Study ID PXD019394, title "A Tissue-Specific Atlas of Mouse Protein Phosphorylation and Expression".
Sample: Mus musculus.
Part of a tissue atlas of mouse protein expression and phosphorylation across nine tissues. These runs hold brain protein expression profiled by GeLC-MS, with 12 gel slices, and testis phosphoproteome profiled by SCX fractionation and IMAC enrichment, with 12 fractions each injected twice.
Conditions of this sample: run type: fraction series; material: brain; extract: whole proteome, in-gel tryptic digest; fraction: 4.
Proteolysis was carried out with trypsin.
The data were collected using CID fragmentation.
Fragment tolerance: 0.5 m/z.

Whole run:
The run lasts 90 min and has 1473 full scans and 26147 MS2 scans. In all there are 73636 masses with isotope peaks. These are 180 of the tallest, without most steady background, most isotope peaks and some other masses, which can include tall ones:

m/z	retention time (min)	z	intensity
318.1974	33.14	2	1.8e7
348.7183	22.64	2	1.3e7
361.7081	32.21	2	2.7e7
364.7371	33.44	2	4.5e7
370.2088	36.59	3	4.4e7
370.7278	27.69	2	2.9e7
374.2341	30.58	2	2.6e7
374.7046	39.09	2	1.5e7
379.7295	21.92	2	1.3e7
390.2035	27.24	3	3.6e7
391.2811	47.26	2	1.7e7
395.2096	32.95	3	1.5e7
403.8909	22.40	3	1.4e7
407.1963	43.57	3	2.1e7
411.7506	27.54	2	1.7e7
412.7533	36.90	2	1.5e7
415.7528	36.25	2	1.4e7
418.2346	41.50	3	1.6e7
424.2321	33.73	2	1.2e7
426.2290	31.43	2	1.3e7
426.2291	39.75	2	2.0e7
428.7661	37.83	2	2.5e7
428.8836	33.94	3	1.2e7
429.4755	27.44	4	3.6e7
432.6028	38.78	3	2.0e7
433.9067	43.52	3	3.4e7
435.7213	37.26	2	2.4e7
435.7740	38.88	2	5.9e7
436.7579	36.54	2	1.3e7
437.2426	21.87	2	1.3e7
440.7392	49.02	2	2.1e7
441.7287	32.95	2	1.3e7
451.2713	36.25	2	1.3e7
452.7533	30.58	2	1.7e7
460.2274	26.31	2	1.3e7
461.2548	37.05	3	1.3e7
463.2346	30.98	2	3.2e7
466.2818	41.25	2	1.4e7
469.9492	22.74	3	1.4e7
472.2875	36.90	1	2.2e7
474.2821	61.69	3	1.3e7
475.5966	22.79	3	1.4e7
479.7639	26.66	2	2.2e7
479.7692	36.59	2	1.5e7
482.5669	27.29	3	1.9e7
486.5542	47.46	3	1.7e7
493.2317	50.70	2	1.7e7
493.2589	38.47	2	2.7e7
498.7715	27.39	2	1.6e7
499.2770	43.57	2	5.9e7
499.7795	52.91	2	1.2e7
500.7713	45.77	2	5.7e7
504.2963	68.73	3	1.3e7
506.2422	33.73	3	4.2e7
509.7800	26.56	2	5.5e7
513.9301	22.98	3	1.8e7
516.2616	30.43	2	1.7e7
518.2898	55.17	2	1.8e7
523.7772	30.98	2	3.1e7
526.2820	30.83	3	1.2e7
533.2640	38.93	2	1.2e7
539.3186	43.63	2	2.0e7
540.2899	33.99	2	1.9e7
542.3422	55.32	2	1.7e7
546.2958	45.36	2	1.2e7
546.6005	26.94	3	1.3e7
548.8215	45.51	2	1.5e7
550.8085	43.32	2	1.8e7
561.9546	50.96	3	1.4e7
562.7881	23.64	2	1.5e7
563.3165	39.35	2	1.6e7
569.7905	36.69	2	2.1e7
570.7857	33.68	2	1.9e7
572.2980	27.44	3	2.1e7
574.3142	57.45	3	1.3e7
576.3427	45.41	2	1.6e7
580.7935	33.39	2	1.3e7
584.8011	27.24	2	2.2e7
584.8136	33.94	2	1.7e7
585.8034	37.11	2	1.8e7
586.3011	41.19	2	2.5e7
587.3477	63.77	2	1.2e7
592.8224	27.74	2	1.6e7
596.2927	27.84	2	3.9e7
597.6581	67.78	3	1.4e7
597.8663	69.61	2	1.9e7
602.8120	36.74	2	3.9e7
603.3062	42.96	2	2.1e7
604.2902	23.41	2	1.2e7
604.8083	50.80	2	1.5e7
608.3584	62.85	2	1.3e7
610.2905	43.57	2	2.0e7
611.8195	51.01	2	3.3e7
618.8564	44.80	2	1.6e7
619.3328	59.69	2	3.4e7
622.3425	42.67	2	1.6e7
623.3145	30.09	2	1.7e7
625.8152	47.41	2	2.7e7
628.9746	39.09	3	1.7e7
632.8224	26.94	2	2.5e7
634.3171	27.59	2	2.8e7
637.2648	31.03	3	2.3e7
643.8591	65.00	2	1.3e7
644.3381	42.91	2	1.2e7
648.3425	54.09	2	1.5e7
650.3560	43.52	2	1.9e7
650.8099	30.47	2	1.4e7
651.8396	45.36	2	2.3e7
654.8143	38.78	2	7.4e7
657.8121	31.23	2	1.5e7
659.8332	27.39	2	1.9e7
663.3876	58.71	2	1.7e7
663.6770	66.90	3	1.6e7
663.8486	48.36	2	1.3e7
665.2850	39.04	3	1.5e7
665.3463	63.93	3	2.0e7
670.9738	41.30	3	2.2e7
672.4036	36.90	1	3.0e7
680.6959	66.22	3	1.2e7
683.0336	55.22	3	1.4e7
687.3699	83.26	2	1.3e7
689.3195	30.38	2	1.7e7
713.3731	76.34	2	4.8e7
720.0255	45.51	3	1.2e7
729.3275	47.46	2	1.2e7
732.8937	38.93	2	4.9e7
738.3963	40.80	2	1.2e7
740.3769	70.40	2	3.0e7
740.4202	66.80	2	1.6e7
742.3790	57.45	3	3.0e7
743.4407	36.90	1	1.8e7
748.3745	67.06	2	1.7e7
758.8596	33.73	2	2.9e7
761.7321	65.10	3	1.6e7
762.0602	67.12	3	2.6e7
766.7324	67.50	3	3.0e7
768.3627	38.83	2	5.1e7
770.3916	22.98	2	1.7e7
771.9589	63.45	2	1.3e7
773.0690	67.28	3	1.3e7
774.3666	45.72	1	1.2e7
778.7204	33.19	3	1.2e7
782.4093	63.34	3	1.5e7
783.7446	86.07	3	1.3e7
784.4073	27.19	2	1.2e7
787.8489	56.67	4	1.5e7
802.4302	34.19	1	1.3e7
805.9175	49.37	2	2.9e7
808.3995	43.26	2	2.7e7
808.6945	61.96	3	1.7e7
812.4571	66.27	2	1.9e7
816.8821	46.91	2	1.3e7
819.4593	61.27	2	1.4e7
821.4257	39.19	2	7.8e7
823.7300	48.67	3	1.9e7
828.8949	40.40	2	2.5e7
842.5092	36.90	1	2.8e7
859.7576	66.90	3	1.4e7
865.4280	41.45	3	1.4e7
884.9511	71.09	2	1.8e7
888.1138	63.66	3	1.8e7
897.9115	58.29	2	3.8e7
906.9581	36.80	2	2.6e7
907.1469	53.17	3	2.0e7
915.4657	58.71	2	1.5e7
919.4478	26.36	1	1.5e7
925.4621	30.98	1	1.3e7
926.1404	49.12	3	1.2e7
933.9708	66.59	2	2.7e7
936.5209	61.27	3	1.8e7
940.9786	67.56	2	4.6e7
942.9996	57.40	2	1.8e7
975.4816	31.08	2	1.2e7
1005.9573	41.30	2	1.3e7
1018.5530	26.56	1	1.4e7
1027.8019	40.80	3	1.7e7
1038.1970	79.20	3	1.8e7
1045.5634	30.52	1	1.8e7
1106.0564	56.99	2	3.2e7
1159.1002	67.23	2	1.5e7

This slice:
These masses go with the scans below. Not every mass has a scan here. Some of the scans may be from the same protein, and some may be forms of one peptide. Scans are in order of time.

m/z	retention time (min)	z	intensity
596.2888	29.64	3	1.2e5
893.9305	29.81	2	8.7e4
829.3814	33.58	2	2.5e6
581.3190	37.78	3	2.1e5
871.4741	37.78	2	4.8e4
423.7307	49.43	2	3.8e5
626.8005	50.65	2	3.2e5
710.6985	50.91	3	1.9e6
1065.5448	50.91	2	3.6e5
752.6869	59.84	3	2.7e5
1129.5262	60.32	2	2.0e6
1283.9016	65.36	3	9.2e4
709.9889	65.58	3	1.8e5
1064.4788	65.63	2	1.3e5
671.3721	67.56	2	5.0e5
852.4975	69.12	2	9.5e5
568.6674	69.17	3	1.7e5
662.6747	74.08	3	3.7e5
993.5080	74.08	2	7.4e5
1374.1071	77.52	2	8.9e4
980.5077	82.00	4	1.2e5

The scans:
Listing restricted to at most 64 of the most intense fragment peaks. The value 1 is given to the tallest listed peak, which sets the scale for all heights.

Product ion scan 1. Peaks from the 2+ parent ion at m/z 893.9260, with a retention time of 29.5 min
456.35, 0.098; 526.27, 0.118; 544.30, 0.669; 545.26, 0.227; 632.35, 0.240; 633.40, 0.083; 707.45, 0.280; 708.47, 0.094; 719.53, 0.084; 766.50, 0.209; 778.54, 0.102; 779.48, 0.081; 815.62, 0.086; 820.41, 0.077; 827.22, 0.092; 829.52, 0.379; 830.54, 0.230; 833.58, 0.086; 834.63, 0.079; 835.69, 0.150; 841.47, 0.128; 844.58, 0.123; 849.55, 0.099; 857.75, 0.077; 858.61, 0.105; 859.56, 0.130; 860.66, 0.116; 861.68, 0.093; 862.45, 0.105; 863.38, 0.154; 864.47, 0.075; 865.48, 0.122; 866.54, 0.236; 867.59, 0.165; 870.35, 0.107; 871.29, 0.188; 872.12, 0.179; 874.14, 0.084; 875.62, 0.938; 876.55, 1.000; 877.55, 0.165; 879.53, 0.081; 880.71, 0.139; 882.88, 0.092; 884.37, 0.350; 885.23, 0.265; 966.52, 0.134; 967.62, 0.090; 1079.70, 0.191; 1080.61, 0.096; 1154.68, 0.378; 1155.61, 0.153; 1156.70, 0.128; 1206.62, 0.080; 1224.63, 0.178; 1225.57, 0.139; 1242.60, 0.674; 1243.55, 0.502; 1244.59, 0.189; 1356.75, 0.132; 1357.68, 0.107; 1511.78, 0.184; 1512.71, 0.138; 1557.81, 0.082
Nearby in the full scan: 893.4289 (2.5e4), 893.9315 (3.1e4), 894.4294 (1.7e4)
Peptide: KTSLSDSTTSAYPGDAGK with an M+1 precursor (0.99)
Source protein: Rab3 GTPase-activating protein catalytic subunit (Rab3gap1, Q80UJ7)
Fragment matches:
mz,ion
1242.60,b12
544.30,y6
1243.55,b12+i
829.52,y17^2
1154.68,y12
884.37,p-18^2
707.45,y7
632.35,b6
545.26,y6+i
1079.70,b11
1511.78,b15
1224.63,b12-18
1155.61,y12+i
1225.57,b12-18+i
1512.71,b15+i
966.52,y10
1356.75,y14
865.48,y9
526.27,y6-18
1357.68,y14+i
778.54,y8
1080.61,b11+i
708.47,y7+i
967.62,y10+i
719.53,b7
633.40,b6+i

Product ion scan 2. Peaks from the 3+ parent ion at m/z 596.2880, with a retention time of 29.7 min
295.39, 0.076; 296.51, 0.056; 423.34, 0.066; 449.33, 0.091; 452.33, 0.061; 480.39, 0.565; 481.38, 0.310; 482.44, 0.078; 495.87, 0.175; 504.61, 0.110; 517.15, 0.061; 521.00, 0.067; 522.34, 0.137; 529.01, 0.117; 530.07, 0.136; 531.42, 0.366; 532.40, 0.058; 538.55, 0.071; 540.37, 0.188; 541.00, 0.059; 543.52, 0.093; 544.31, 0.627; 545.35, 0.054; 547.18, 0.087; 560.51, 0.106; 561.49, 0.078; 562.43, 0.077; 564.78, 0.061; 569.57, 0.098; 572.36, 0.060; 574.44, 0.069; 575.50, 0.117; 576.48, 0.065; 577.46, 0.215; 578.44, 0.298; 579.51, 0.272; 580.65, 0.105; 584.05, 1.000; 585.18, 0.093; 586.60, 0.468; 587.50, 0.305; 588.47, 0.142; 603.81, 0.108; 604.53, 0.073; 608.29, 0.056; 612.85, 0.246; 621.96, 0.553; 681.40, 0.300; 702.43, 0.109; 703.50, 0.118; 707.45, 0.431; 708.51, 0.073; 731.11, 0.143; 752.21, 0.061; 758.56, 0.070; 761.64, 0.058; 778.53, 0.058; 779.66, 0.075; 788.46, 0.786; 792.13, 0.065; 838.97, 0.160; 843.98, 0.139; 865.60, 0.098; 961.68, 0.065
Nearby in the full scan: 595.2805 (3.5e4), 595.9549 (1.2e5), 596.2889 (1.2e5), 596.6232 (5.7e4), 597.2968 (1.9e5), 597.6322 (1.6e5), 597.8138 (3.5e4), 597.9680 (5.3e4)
Peptide: KTSLSDSTTSAYPGDAGK with an M+1 precursor (0.65); something unlisted (0.35)
Source protein: Rab3 GTPase-activating protein catalytic subunit (Rab3gap1, Q80UJ7), if the peptide is right
Fragment matches:
mz,ion
544.31,y6
621.96,b12^2
707.45,y7
531.42,b11-18^2
612.85,b12-18^2
540.37,b11^2
495.87,b10-18^2
504.61,b10^2
702.43,b7-17
865.60,y9
708.51,y7+i
778.53,y8
545.35,y6+i

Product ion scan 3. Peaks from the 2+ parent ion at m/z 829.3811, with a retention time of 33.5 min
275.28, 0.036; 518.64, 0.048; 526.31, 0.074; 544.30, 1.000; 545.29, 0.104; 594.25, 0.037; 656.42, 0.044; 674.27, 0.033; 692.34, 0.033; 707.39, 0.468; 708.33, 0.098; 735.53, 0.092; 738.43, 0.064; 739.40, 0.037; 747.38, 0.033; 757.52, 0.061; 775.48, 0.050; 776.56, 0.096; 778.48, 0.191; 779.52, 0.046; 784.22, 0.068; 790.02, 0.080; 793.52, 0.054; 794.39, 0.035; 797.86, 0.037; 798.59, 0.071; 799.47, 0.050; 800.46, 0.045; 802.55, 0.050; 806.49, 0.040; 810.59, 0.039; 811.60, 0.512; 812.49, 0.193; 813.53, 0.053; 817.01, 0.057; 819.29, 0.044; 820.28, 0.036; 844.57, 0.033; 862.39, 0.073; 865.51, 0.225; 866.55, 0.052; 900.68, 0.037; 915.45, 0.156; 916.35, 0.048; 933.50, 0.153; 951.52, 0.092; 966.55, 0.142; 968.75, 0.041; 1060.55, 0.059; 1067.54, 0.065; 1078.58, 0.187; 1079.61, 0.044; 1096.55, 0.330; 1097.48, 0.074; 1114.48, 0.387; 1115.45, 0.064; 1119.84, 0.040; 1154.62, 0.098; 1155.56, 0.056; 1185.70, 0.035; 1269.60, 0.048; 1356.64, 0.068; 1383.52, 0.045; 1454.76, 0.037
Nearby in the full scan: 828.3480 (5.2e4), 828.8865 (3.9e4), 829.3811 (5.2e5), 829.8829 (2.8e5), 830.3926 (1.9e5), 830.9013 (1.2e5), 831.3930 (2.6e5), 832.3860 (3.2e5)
Peptide: TSLSDSTTSAYPGDAGK (0.99)
Source protein: Rab3 GTPase-activating protein catalytic subunit (Rab3gap1, Q80UJ7)
Fragment matches:
mz,ion
544.30,y6
707.39,y7
1114.48,b11
1096.55,b11-18
865.51,y9
778.48,y8
933.50,b10-18
966.55,y10
545.29,y6+i
1154.62,y12
708.33,y7+i
951.52,b10
735.53,y15^2
1097.48,b11-18+i
526.31,y6-18
862.39,b9-18
1356.64,y14
1067.54,y11
1115.45,b11+i
1155.56,y12+i
793.52,b8
866.55,y9+i
775.48,b8-18
1269.60,y13
779.52,y8+i
1383.52,b14
1454.76,b15
275.28,y3
794.39,b8+i
692.34,b7

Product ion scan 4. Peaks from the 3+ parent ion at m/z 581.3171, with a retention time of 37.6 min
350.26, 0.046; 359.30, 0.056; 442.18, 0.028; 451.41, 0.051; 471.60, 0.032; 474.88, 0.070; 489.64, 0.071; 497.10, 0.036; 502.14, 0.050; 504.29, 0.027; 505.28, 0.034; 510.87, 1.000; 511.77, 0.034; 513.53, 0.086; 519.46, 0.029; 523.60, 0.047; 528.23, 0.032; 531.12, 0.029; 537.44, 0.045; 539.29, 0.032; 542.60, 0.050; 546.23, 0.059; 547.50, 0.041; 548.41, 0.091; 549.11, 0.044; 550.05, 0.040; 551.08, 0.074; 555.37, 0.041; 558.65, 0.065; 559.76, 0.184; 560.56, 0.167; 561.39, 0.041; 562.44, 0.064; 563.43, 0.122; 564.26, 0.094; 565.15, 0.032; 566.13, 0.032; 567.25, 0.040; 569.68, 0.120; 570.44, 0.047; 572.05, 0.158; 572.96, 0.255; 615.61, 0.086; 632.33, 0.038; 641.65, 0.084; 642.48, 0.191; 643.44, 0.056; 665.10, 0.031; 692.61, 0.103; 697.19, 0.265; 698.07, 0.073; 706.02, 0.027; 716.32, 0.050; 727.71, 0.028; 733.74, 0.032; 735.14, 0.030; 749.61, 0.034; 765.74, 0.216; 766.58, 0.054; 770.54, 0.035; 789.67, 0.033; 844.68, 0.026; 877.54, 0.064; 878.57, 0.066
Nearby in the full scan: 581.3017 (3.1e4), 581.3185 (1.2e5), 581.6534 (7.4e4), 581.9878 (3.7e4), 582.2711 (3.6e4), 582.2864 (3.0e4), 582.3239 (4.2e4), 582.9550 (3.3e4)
Peptide: VLHYLAM[Oxidation]QKPADLAR (0.99)
Source protein: Rab3 GTPase-activating protein catalytic subunit (Rab3gap1, Q80UJ7)
Fragment matches:
mz,ion
510.87,y13^3
697.19,y12^2
765.74,y13^2
642.48,y6
692.61,b12^2
548.41,y14^3
513.53,b4
615.61,y11^2
643.44,y6+i
359.30,y3
350.26,b3
770.54,y7

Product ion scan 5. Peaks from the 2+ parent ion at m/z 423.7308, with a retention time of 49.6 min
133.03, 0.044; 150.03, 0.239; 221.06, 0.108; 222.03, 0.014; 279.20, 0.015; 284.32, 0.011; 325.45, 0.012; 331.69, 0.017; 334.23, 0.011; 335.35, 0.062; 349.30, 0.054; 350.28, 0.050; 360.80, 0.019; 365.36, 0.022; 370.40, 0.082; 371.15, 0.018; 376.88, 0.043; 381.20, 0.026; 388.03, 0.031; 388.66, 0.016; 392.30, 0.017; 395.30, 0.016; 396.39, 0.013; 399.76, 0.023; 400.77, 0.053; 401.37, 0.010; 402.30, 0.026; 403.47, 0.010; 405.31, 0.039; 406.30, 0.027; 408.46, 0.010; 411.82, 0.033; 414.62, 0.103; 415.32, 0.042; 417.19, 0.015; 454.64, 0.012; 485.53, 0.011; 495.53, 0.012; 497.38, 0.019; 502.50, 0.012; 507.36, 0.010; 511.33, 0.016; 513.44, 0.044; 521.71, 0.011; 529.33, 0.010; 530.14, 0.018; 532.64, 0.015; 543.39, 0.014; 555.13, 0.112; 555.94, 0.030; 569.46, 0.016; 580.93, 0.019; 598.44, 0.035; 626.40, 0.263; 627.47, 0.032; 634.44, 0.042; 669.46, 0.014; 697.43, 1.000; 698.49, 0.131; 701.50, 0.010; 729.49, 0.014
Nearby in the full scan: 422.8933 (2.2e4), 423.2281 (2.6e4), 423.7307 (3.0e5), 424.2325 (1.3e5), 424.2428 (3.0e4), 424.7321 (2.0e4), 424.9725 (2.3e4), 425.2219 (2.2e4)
Peptide: VLHYLAM (0.98)
Source protein: Rab3 GTPase-activating protein catalytic subunit (Rab3gap1, Q80UJ7)
Fragment matches:
mz,ion
697.43,b6
626.40,b5
150.03,y1
698.49,b6+i
221.06,y2
414.62,p-18^2
513.44,b4
634.44,y5
598.44,a5
627.47,b5+i

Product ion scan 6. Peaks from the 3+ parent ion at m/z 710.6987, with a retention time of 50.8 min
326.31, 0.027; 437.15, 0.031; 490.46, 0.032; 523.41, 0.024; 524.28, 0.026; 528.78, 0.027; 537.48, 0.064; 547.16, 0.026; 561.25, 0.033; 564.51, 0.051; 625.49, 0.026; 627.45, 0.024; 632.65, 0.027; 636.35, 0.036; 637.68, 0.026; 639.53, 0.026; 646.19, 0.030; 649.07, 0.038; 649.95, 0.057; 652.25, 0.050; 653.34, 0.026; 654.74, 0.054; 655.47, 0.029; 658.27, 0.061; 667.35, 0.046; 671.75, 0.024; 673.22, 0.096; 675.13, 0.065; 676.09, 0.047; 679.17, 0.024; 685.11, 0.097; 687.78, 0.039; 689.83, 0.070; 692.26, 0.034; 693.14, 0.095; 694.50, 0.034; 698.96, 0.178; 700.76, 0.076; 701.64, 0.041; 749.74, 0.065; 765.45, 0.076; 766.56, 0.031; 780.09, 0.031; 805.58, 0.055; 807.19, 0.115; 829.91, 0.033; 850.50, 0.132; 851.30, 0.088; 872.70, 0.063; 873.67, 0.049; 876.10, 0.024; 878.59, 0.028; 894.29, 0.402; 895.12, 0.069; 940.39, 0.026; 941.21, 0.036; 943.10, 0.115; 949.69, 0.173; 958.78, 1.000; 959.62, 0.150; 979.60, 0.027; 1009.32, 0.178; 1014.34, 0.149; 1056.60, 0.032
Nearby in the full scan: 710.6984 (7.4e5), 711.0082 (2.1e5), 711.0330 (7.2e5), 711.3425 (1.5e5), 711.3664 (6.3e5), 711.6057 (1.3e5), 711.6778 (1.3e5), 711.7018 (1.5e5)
Peptide: LTESSDEAAAVALPEEELKK (0.99)
Source protein: a variant or close relative of Rab3 GTPase-activating protein catalytic subunit (Rab3gap1, Q80UJ7)
Fragment matches:
mz,ion
958.78,y18^2
894.29,y17^2
1009.32,y19^2
949.69,y18-18^2
850.50,y16^2
807.19,y15^2 or b16^2
685.11,y13^2
673.22,y19^3
1056.60,y9

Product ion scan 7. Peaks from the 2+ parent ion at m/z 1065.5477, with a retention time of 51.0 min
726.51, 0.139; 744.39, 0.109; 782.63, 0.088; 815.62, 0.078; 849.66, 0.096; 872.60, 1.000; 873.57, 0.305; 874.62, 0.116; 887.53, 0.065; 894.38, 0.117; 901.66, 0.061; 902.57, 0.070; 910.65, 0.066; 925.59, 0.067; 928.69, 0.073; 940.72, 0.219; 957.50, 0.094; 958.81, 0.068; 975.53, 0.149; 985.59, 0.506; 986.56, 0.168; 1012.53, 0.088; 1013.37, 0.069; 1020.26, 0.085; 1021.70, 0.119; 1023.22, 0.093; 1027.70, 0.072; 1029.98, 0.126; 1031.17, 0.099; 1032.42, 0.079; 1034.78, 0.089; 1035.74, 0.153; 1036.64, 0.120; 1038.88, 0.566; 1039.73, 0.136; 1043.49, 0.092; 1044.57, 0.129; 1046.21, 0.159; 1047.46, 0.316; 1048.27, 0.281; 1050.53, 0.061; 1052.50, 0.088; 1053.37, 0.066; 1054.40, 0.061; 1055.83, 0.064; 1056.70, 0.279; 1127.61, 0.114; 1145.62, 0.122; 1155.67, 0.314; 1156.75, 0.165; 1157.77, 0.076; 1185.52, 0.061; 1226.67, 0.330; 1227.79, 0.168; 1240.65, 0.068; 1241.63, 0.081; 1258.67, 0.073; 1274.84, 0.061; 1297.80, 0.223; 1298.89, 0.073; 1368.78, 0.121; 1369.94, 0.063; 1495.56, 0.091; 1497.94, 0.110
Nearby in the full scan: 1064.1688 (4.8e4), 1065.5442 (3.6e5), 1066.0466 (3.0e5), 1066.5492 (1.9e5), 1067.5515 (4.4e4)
Peptide: LTESSDEAAAVALPEEELKK (0.99)
Source protein: a variant or close relative of Rab3 GTPase-activating protein catalytic subunit (Rab3gap1, Q80UJ7)
Fragment matches:
mz,ion
872.60,y7
985.59,y8
1226.67,y11
1155.67,y10
873.57,y7+i
1056.70,y9
1297.80,y12
1227.79,y11+i
986.56,y8+i
1156.75,y10+i
975.53,b10
1145.62,b12
1368.78,y13
1127.61,b12-18
1497.94,y14
744.39,b7-18
957.50,b10-18
1298.89,y12+i
1258.67,b13
1240.65,b13-18
1369.94,y13+i

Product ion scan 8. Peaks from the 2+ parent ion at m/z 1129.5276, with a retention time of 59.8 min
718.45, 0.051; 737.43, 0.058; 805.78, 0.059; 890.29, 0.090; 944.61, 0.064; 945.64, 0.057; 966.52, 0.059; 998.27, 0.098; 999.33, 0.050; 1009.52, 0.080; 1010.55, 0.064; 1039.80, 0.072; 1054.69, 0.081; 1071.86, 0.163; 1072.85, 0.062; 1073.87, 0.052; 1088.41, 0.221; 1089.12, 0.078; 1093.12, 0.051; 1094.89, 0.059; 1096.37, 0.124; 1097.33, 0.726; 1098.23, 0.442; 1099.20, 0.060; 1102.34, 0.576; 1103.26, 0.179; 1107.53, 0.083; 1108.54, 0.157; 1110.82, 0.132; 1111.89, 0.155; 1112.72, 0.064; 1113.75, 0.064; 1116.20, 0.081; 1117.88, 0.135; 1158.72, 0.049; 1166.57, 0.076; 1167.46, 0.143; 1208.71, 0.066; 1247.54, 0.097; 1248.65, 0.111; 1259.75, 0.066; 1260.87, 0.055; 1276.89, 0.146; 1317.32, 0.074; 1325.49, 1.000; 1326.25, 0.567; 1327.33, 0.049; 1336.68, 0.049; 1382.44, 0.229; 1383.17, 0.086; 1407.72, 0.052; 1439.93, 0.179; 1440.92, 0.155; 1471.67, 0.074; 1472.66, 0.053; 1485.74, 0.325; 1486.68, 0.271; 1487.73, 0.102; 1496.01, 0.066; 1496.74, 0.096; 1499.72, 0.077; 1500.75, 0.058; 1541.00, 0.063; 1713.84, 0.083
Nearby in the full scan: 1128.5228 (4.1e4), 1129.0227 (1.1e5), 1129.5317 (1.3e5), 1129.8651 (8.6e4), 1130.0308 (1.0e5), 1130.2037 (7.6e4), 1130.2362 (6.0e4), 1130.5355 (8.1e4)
Peptide: KNNADTLYEVVC[Carbamidomethyl]LESESER with an M+2 precursor (0.60); something unlisted (0.40)
Source protein: Rab GTPase-activating protein 1 (Rabgap1, A2AWA9), if the peptide is right
Fragment matches:
mz,ion
1108.54,y9
1247.54,b11
1713.84,y14
1009.52,y8
1499.72,y12
1010.55,y8+i
1500.75,y12+i
1407.72,b12
1336.68,y11

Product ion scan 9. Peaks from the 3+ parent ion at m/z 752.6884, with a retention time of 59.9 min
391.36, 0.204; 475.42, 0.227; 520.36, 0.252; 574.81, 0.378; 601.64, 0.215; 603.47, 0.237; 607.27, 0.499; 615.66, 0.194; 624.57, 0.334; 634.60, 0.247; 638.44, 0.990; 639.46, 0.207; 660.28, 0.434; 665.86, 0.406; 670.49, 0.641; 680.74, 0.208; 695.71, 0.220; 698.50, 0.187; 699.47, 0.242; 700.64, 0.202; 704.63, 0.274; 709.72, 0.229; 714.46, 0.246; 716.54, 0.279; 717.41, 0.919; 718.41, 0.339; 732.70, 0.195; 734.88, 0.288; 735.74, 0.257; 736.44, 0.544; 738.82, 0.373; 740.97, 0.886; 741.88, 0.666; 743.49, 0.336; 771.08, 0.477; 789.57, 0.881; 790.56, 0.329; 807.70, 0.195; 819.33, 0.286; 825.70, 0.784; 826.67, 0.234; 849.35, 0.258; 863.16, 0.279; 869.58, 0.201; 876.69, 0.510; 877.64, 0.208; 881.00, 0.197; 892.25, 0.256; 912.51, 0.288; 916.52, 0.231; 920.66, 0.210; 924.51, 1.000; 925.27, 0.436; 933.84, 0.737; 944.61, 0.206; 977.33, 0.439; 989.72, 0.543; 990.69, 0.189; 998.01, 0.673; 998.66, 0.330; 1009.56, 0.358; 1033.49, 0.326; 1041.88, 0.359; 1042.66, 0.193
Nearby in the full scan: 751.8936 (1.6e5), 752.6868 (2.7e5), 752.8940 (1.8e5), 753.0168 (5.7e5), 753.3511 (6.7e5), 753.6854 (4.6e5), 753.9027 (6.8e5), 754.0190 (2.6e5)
Peptide: KNNADTLYEVVC[Carbamidomethyl]LESESER (0.99)
Source protein: Rab GTPase-activating protein 1 (Rabgap1, A2AWA9)
Fragment matches:
mz,ion
825.70,b14^2
933.84,b16^2
736.44,y6
607.27,y5
977.33,b17^2
574.81,b10^2
1041.88,b18^2
1009.56,y8
624.57,b11^2
704.63,b12^2
849.35,y7
520.36,y4
920.66,b8
391.36,y3

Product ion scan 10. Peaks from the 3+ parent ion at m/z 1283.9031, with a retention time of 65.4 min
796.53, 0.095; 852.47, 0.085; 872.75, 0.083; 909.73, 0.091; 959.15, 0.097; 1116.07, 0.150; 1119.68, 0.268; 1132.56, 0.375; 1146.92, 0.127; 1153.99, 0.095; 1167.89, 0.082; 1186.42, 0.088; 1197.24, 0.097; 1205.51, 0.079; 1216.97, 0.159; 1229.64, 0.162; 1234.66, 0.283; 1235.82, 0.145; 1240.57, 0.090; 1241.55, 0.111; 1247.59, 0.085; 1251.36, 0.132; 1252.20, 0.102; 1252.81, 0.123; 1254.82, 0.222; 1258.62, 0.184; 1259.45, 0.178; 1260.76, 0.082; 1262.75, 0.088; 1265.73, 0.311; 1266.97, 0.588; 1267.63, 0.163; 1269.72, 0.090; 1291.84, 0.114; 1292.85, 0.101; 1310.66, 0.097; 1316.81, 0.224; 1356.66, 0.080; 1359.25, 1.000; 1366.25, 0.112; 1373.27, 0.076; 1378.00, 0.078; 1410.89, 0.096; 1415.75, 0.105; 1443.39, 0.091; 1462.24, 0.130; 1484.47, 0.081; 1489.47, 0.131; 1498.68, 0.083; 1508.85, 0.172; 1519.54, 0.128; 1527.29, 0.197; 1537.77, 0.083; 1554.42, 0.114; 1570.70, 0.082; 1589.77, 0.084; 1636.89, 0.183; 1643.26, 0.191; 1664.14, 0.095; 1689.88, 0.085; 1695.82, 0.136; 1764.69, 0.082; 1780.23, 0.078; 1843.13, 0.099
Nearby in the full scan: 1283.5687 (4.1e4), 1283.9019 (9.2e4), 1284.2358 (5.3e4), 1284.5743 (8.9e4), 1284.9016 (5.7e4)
Peptide: LPQSGSQSSM[Oxidation]IPSPPEDDEEEDNDEPLLSGFGDVSK with an M+1 precursor (0.60); something unlisted (0.40)
Source protein: Rab GTPase-activating protein 1 (Rabgap1, A2AWA9), if the peptide is right
Fragment matches:
mz,ion
1359.25,y25^2
1266.97,y23^2
1132.56,b11
1234.66,b23-18^2
1119.68,y11
1316.81,b13
1527.29,b28^2
1229.64,b12
1489.47,y27^2
1415.75,y26^2
1310.66,y24^2
796.53,y8
1186.42,b22^2
1570.70,b29^2
1356.66,b25-18^2

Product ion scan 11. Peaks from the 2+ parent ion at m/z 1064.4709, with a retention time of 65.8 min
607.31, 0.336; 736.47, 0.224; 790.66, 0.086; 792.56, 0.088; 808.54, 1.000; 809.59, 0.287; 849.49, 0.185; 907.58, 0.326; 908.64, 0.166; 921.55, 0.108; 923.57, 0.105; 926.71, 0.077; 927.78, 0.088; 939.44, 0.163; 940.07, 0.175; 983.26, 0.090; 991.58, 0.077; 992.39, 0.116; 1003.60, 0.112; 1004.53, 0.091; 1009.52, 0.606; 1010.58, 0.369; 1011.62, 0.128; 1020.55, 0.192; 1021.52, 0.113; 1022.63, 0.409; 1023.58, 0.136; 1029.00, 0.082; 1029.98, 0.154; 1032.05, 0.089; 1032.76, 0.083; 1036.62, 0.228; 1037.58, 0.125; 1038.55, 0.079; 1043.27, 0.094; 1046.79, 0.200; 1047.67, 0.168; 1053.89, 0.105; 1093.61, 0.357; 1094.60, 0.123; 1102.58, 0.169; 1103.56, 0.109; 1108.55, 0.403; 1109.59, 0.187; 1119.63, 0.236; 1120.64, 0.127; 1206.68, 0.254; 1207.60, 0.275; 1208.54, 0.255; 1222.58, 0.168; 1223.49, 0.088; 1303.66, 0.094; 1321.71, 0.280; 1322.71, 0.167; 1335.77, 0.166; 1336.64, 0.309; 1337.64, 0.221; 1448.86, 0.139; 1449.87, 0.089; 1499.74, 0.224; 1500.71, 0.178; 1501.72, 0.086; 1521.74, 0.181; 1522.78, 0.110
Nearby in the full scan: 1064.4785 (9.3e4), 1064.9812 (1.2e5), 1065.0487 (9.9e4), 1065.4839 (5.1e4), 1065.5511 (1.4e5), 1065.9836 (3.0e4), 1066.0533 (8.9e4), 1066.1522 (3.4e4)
Relative to scan 9, this peptide measures about 128.12 Da lighter. Shared peaks include that scan's y5, y6, y7 and y8. Shifted by that mass: that scan's b8 to 792.56 (b7 here).
Peptide: NNADTLYEVVC[Carbamidomethyl]LESESER (0.90)
Source protein: Rab GTPase-activating protein 1 (Rabgap1, A2AWA9)
Fragment matches:
mz,ion
1009.52,y8
1108.55,y9
1010.58,y8+i
607.31,y5
1336.64,y11
1207.60,y10
1208.54,y10+i
1119.63,b10
736.47,y6
1499.74,y12
1337.64,y11+i
1020.55,b9
1109.59,y9+i
849.49,y7
1521.74,b13
1500.71,y12+i
1102.58,b10-17
1120.64,b10+i
1021.52,b9+i
1003.60,b9-17
1522.78,b13+i
1103.56,b10-17+i
921.55,b8
1004.53,b9-17+i
792.56,b7
991.58,y8-18

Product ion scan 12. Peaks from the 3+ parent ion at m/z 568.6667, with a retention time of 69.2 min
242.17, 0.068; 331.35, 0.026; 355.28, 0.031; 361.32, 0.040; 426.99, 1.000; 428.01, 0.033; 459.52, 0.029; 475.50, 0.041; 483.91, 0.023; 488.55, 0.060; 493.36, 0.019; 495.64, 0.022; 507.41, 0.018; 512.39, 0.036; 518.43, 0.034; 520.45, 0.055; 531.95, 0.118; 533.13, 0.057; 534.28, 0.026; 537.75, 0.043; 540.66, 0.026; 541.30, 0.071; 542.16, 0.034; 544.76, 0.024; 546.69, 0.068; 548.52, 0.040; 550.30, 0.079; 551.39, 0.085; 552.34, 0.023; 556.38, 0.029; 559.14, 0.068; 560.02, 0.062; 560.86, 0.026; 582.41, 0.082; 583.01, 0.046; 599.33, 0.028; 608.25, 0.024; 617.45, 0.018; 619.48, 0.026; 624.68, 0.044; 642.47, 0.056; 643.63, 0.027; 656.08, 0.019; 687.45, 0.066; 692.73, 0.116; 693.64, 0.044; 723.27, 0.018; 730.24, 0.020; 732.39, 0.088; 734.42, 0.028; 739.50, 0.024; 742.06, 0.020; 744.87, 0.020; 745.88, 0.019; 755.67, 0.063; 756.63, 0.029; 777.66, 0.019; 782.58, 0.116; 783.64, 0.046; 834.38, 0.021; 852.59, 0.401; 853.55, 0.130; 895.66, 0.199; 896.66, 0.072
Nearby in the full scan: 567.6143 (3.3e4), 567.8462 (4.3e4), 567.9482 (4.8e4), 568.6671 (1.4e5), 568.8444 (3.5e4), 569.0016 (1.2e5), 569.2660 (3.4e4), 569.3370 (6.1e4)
Peptide: IGC[Carbamidomethyl]PLTPLPPVSIAIR (0.99)
Source protein: Rab3 GTPase-activating protein catalytic subunit (Rab3gap1, Q80UJ7)
Fragment matches:
mz,ion
426.99,y8^2 or b8^2
852.59,y8 or b8
531.95,y10^2
582.41,y11^2
755.67,y7
642.47,b6
756.63,y7+i
643.63,b6+i
331.35,b3
739.50,b7

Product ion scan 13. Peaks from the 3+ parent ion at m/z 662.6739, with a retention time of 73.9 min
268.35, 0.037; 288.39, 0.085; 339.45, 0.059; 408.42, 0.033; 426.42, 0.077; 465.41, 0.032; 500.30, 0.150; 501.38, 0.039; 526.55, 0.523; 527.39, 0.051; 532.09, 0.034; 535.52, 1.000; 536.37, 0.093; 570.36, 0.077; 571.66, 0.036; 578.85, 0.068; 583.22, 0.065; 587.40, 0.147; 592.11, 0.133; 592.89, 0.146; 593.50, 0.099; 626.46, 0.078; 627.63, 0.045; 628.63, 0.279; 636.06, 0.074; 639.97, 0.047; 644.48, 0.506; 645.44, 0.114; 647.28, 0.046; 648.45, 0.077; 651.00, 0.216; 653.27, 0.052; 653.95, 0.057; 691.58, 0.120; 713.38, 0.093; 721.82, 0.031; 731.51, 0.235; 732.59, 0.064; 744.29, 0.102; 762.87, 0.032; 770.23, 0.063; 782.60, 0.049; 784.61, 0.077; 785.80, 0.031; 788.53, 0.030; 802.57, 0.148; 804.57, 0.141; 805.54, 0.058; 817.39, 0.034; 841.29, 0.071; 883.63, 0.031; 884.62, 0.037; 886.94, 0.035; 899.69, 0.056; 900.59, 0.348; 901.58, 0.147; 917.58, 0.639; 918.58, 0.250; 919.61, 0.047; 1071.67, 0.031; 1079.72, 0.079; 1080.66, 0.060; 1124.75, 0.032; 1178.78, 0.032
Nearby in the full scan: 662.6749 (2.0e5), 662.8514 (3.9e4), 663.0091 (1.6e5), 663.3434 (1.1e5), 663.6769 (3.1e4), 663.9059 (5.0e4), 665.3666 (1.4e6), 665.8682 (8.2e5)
Peptide: WENNFLIPGLASGSPDLR (0.99)
Source protein: Rab3 GTPase-activating protein catalytic subunit (Rab3gap1, Q80UJ7)
Fragment matches:
mz,ion
535.52,y11^2
917.58,b7
526.55,y11-18^2
644.48,y6
900.59,y17^2
628.63,b11^2
918.58,b7+i
731.51,y7
500.30,y4
802.57,y8
587.40,y5
592.89,b10^2
804.57,b6
592.11,y12^2
691.58,b13-18^2 or b5
645.44,y6+i
744.29,b14^2
288.39,y2
626.46,y6-18
648.45,y13^2
732.59,y7+i
805.54,b6+i
501.38,y4+i
1071.67,b9

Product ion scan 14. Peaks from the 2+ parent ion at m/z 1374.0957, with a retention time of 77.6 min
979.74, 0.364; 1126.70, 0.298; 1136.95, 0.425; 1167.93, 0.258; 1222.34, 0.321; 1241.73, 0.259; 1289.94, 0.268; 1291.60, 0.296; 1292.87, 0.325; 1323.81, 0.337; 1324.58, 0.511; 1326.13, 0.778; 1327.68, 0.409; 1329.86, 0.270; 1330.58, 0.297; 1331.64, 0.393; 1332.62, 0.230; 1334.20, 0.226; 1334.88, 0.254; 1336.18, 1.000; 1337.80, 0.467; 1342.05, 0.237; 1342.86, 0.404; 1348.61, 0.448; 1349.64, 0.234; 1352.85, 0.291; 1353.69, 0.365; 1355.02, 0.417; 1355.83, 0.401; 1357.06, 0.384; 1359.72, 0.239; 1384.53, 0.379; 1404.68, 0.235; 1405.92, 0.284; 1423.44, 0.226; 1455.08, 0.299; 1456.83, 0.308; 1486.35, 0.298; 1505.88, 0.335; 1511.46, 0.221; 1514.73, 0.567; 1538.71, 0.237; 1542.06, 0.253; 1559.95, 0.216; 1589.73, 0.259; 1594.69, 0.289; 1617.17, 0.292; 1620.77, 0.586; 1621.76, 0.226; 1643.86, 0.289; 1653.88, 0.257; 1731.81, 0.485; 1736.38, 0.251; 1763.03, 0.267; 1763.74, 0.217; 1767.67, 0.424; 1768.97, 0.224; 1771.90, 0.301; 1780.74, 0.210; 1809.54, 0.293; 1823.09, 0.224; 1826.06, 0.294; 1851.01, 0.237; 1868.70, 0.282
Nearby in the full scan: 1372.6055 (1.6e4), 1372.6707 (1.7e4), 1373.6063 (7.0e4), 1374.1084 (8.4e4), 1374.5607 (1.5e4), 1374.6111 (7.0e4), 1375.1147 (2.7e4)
Peptide: AADSEPESEVFEITDFTTASEWER with an M+1 precursor (0.90)
Source protein: Rab3 GTPase-activating protein catalytic subunit (Rab3gap1, Q80UJ7)
Fragment matches:
mz,ion
1620.77,b15
1731.81,y14
1342.86,y11
979.74,y8
1505.88,b14
1126.70,y9
1291.60,b12
1241.73,y10
1851.01,b17-18
1404.68,b13
1621.76,b15+i

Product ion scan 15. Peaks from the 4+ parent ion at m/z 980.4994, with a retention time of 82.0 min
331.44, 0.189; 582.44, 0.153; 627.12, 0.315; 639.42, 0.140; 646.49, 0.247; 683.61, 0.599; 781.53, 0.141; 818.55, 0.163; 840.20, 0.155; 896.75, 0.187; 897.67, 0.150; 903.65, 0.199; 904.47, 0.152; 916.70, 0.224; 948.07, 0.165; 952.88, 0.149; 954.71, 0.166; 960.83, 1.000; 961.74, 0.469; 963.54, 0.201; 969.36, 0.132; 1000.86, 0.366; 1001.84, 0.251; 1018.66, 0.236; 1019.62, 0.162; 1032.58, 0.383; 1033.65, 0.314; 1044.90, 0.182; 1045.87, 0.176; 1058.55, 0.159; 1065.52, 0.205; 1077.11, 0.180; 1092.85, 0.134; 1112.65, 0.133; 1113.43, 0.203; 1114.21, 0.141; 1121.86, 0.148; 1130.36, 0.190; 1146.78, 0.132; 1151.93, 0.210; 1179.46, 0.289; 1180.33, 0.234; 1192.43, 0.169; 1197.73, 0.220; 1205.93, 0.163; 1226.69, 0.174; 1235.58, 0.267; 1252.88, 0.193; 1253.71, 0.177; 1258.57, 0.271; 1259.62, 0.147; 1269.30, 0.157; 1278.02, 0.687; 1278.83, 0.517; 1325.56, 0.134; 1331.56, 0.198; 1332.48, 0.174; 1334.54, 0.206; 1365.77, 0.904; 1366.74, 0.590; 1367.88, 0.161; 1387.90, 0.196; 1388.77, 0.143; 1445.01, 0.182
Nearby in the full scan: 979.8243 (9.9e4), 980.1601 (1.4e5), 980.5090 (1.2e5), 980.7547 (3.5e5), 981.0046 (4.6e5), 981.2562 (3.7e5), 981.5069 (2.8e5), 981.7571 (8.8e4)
Peptide: LTLLHN[Deamidated]GEPLYIPVTQEPAPMTEDLLEEQSEVLAK (0.75); something unlisted (0.25)
Source protein: Rab3 GTPase-activating protein catalytic subunit (Rab3gap1, Q80UJ7), if the peptide is right
Fragment matches:
mz,ion
960.83,b17^2
1365.77,b12
1278.02,y23^2
683.61,b12^2
1366.74,b12+i
1032.58,y9
1000.86,y18^2
627.12,b11^2
1033.65,y9+i
1179.46,y21^2
1258.57,y11
646.49,y6
916.70,y16^2
1334.54,y24^2
903.65,y8
1331.56,b24^2
1387.90,b25^2
1252.88,b11
331.44,y3
1044.90,b19^2
1253.71,b11+i
1259.62,y11+i
781.53,b14^2

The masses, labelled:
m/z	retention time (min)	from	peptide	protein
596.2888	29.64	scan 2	KTSLSDSTTSAYPGDAGK with an M+1 precursor (uncertain)	Rab3gap1, if the peptide is right
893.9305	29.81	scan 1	KTSLSDSTTSAYPGDAGK with an M+1 precursor	Rab3gap1
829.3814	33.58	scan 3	TSLSDSTTSAYPGDAGK	Rab3gap1
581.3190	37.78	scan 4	VLHYLAM[Oxidation]QKPADLAR	Rab3gap1
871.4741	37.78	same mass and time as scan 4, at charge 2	VLHYLAM[Oxidation]QKPADLAR	Rab3gap1
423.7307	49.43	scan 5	VLHYLAM	Rab3gap1
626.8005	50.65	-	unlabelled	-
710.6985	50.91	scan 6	LTESSDEAAAVALPEEELKK	a variant or close relative of Rab3gap1
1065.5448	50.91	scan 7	LTESSDEAAAVALPEEELKK	a variant or close relative of Rab3gap1
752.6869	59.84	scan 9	KNNADTLYEVVC[Carbamidomethyl]LESESER	Rabgap1
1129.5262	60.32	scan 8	KNNADTLYEVVC[Carbamidomethyl]LESESER with an M+2 precursor (uncertain)	Rabgap1, if the peptide is right
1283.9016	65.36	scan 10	LPQSGSQSSM[Oxidation]IPSPPEDDEEEDNDEPLLSGFGDVSK with an M+1 precursor (uncertain)	Rabgap1, if the peptide is right
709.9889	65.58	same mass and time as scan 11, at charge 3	NNADTLYEVVC[Carbamidomethyl]LESESER	Rabgap1
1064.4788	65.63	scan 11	NNADTLYEVVC[Carbamidomethyl]LESESER	Rabgap1
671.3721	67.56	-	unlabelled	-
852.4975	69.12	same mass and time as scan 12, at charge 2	IGC[Carbamidomethyl]PLTPLPPVSIAIR	Rab3gap1
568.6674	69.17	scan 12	IGC[Carbamidomethyl]PLTPLPPVSIAIR	Rab3gap1
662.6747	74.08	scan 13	WENNFLIPGLASGSPDLR	Rab3gap1
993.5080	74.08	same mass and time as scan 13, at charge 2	WENNFLIPGLASGSPDLR	Rab3gap1
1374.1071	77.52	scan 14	AADSEPESEVFEITDFTTASEWER with an M+1 precursor	Rab3gap1
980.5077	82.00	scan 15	LTLLHN[Deamidated]GEPLYIPVTQEPAPMTEDLLEEQSEVLAK (uncertain)	Rab3gap1, if the peptide is right

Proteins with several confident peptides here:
- Scans 1, 3, 4, 5, 6, 7, 12, 13 and 14: 8 peptides of Rab3 GTPase-activating protein catalytic subunit (Rab3gap1, Q80UJ7) or of its close relatives. Scans 2 and 15 may belong here too.
- Scans 9 and 11: 2 peptides of Rab GTPase-activating protein 1 (Rabgap1, A2AWA9). These scans cover residues 460-478 of its 1064 residues. Scans 8 and 10 may belong here too.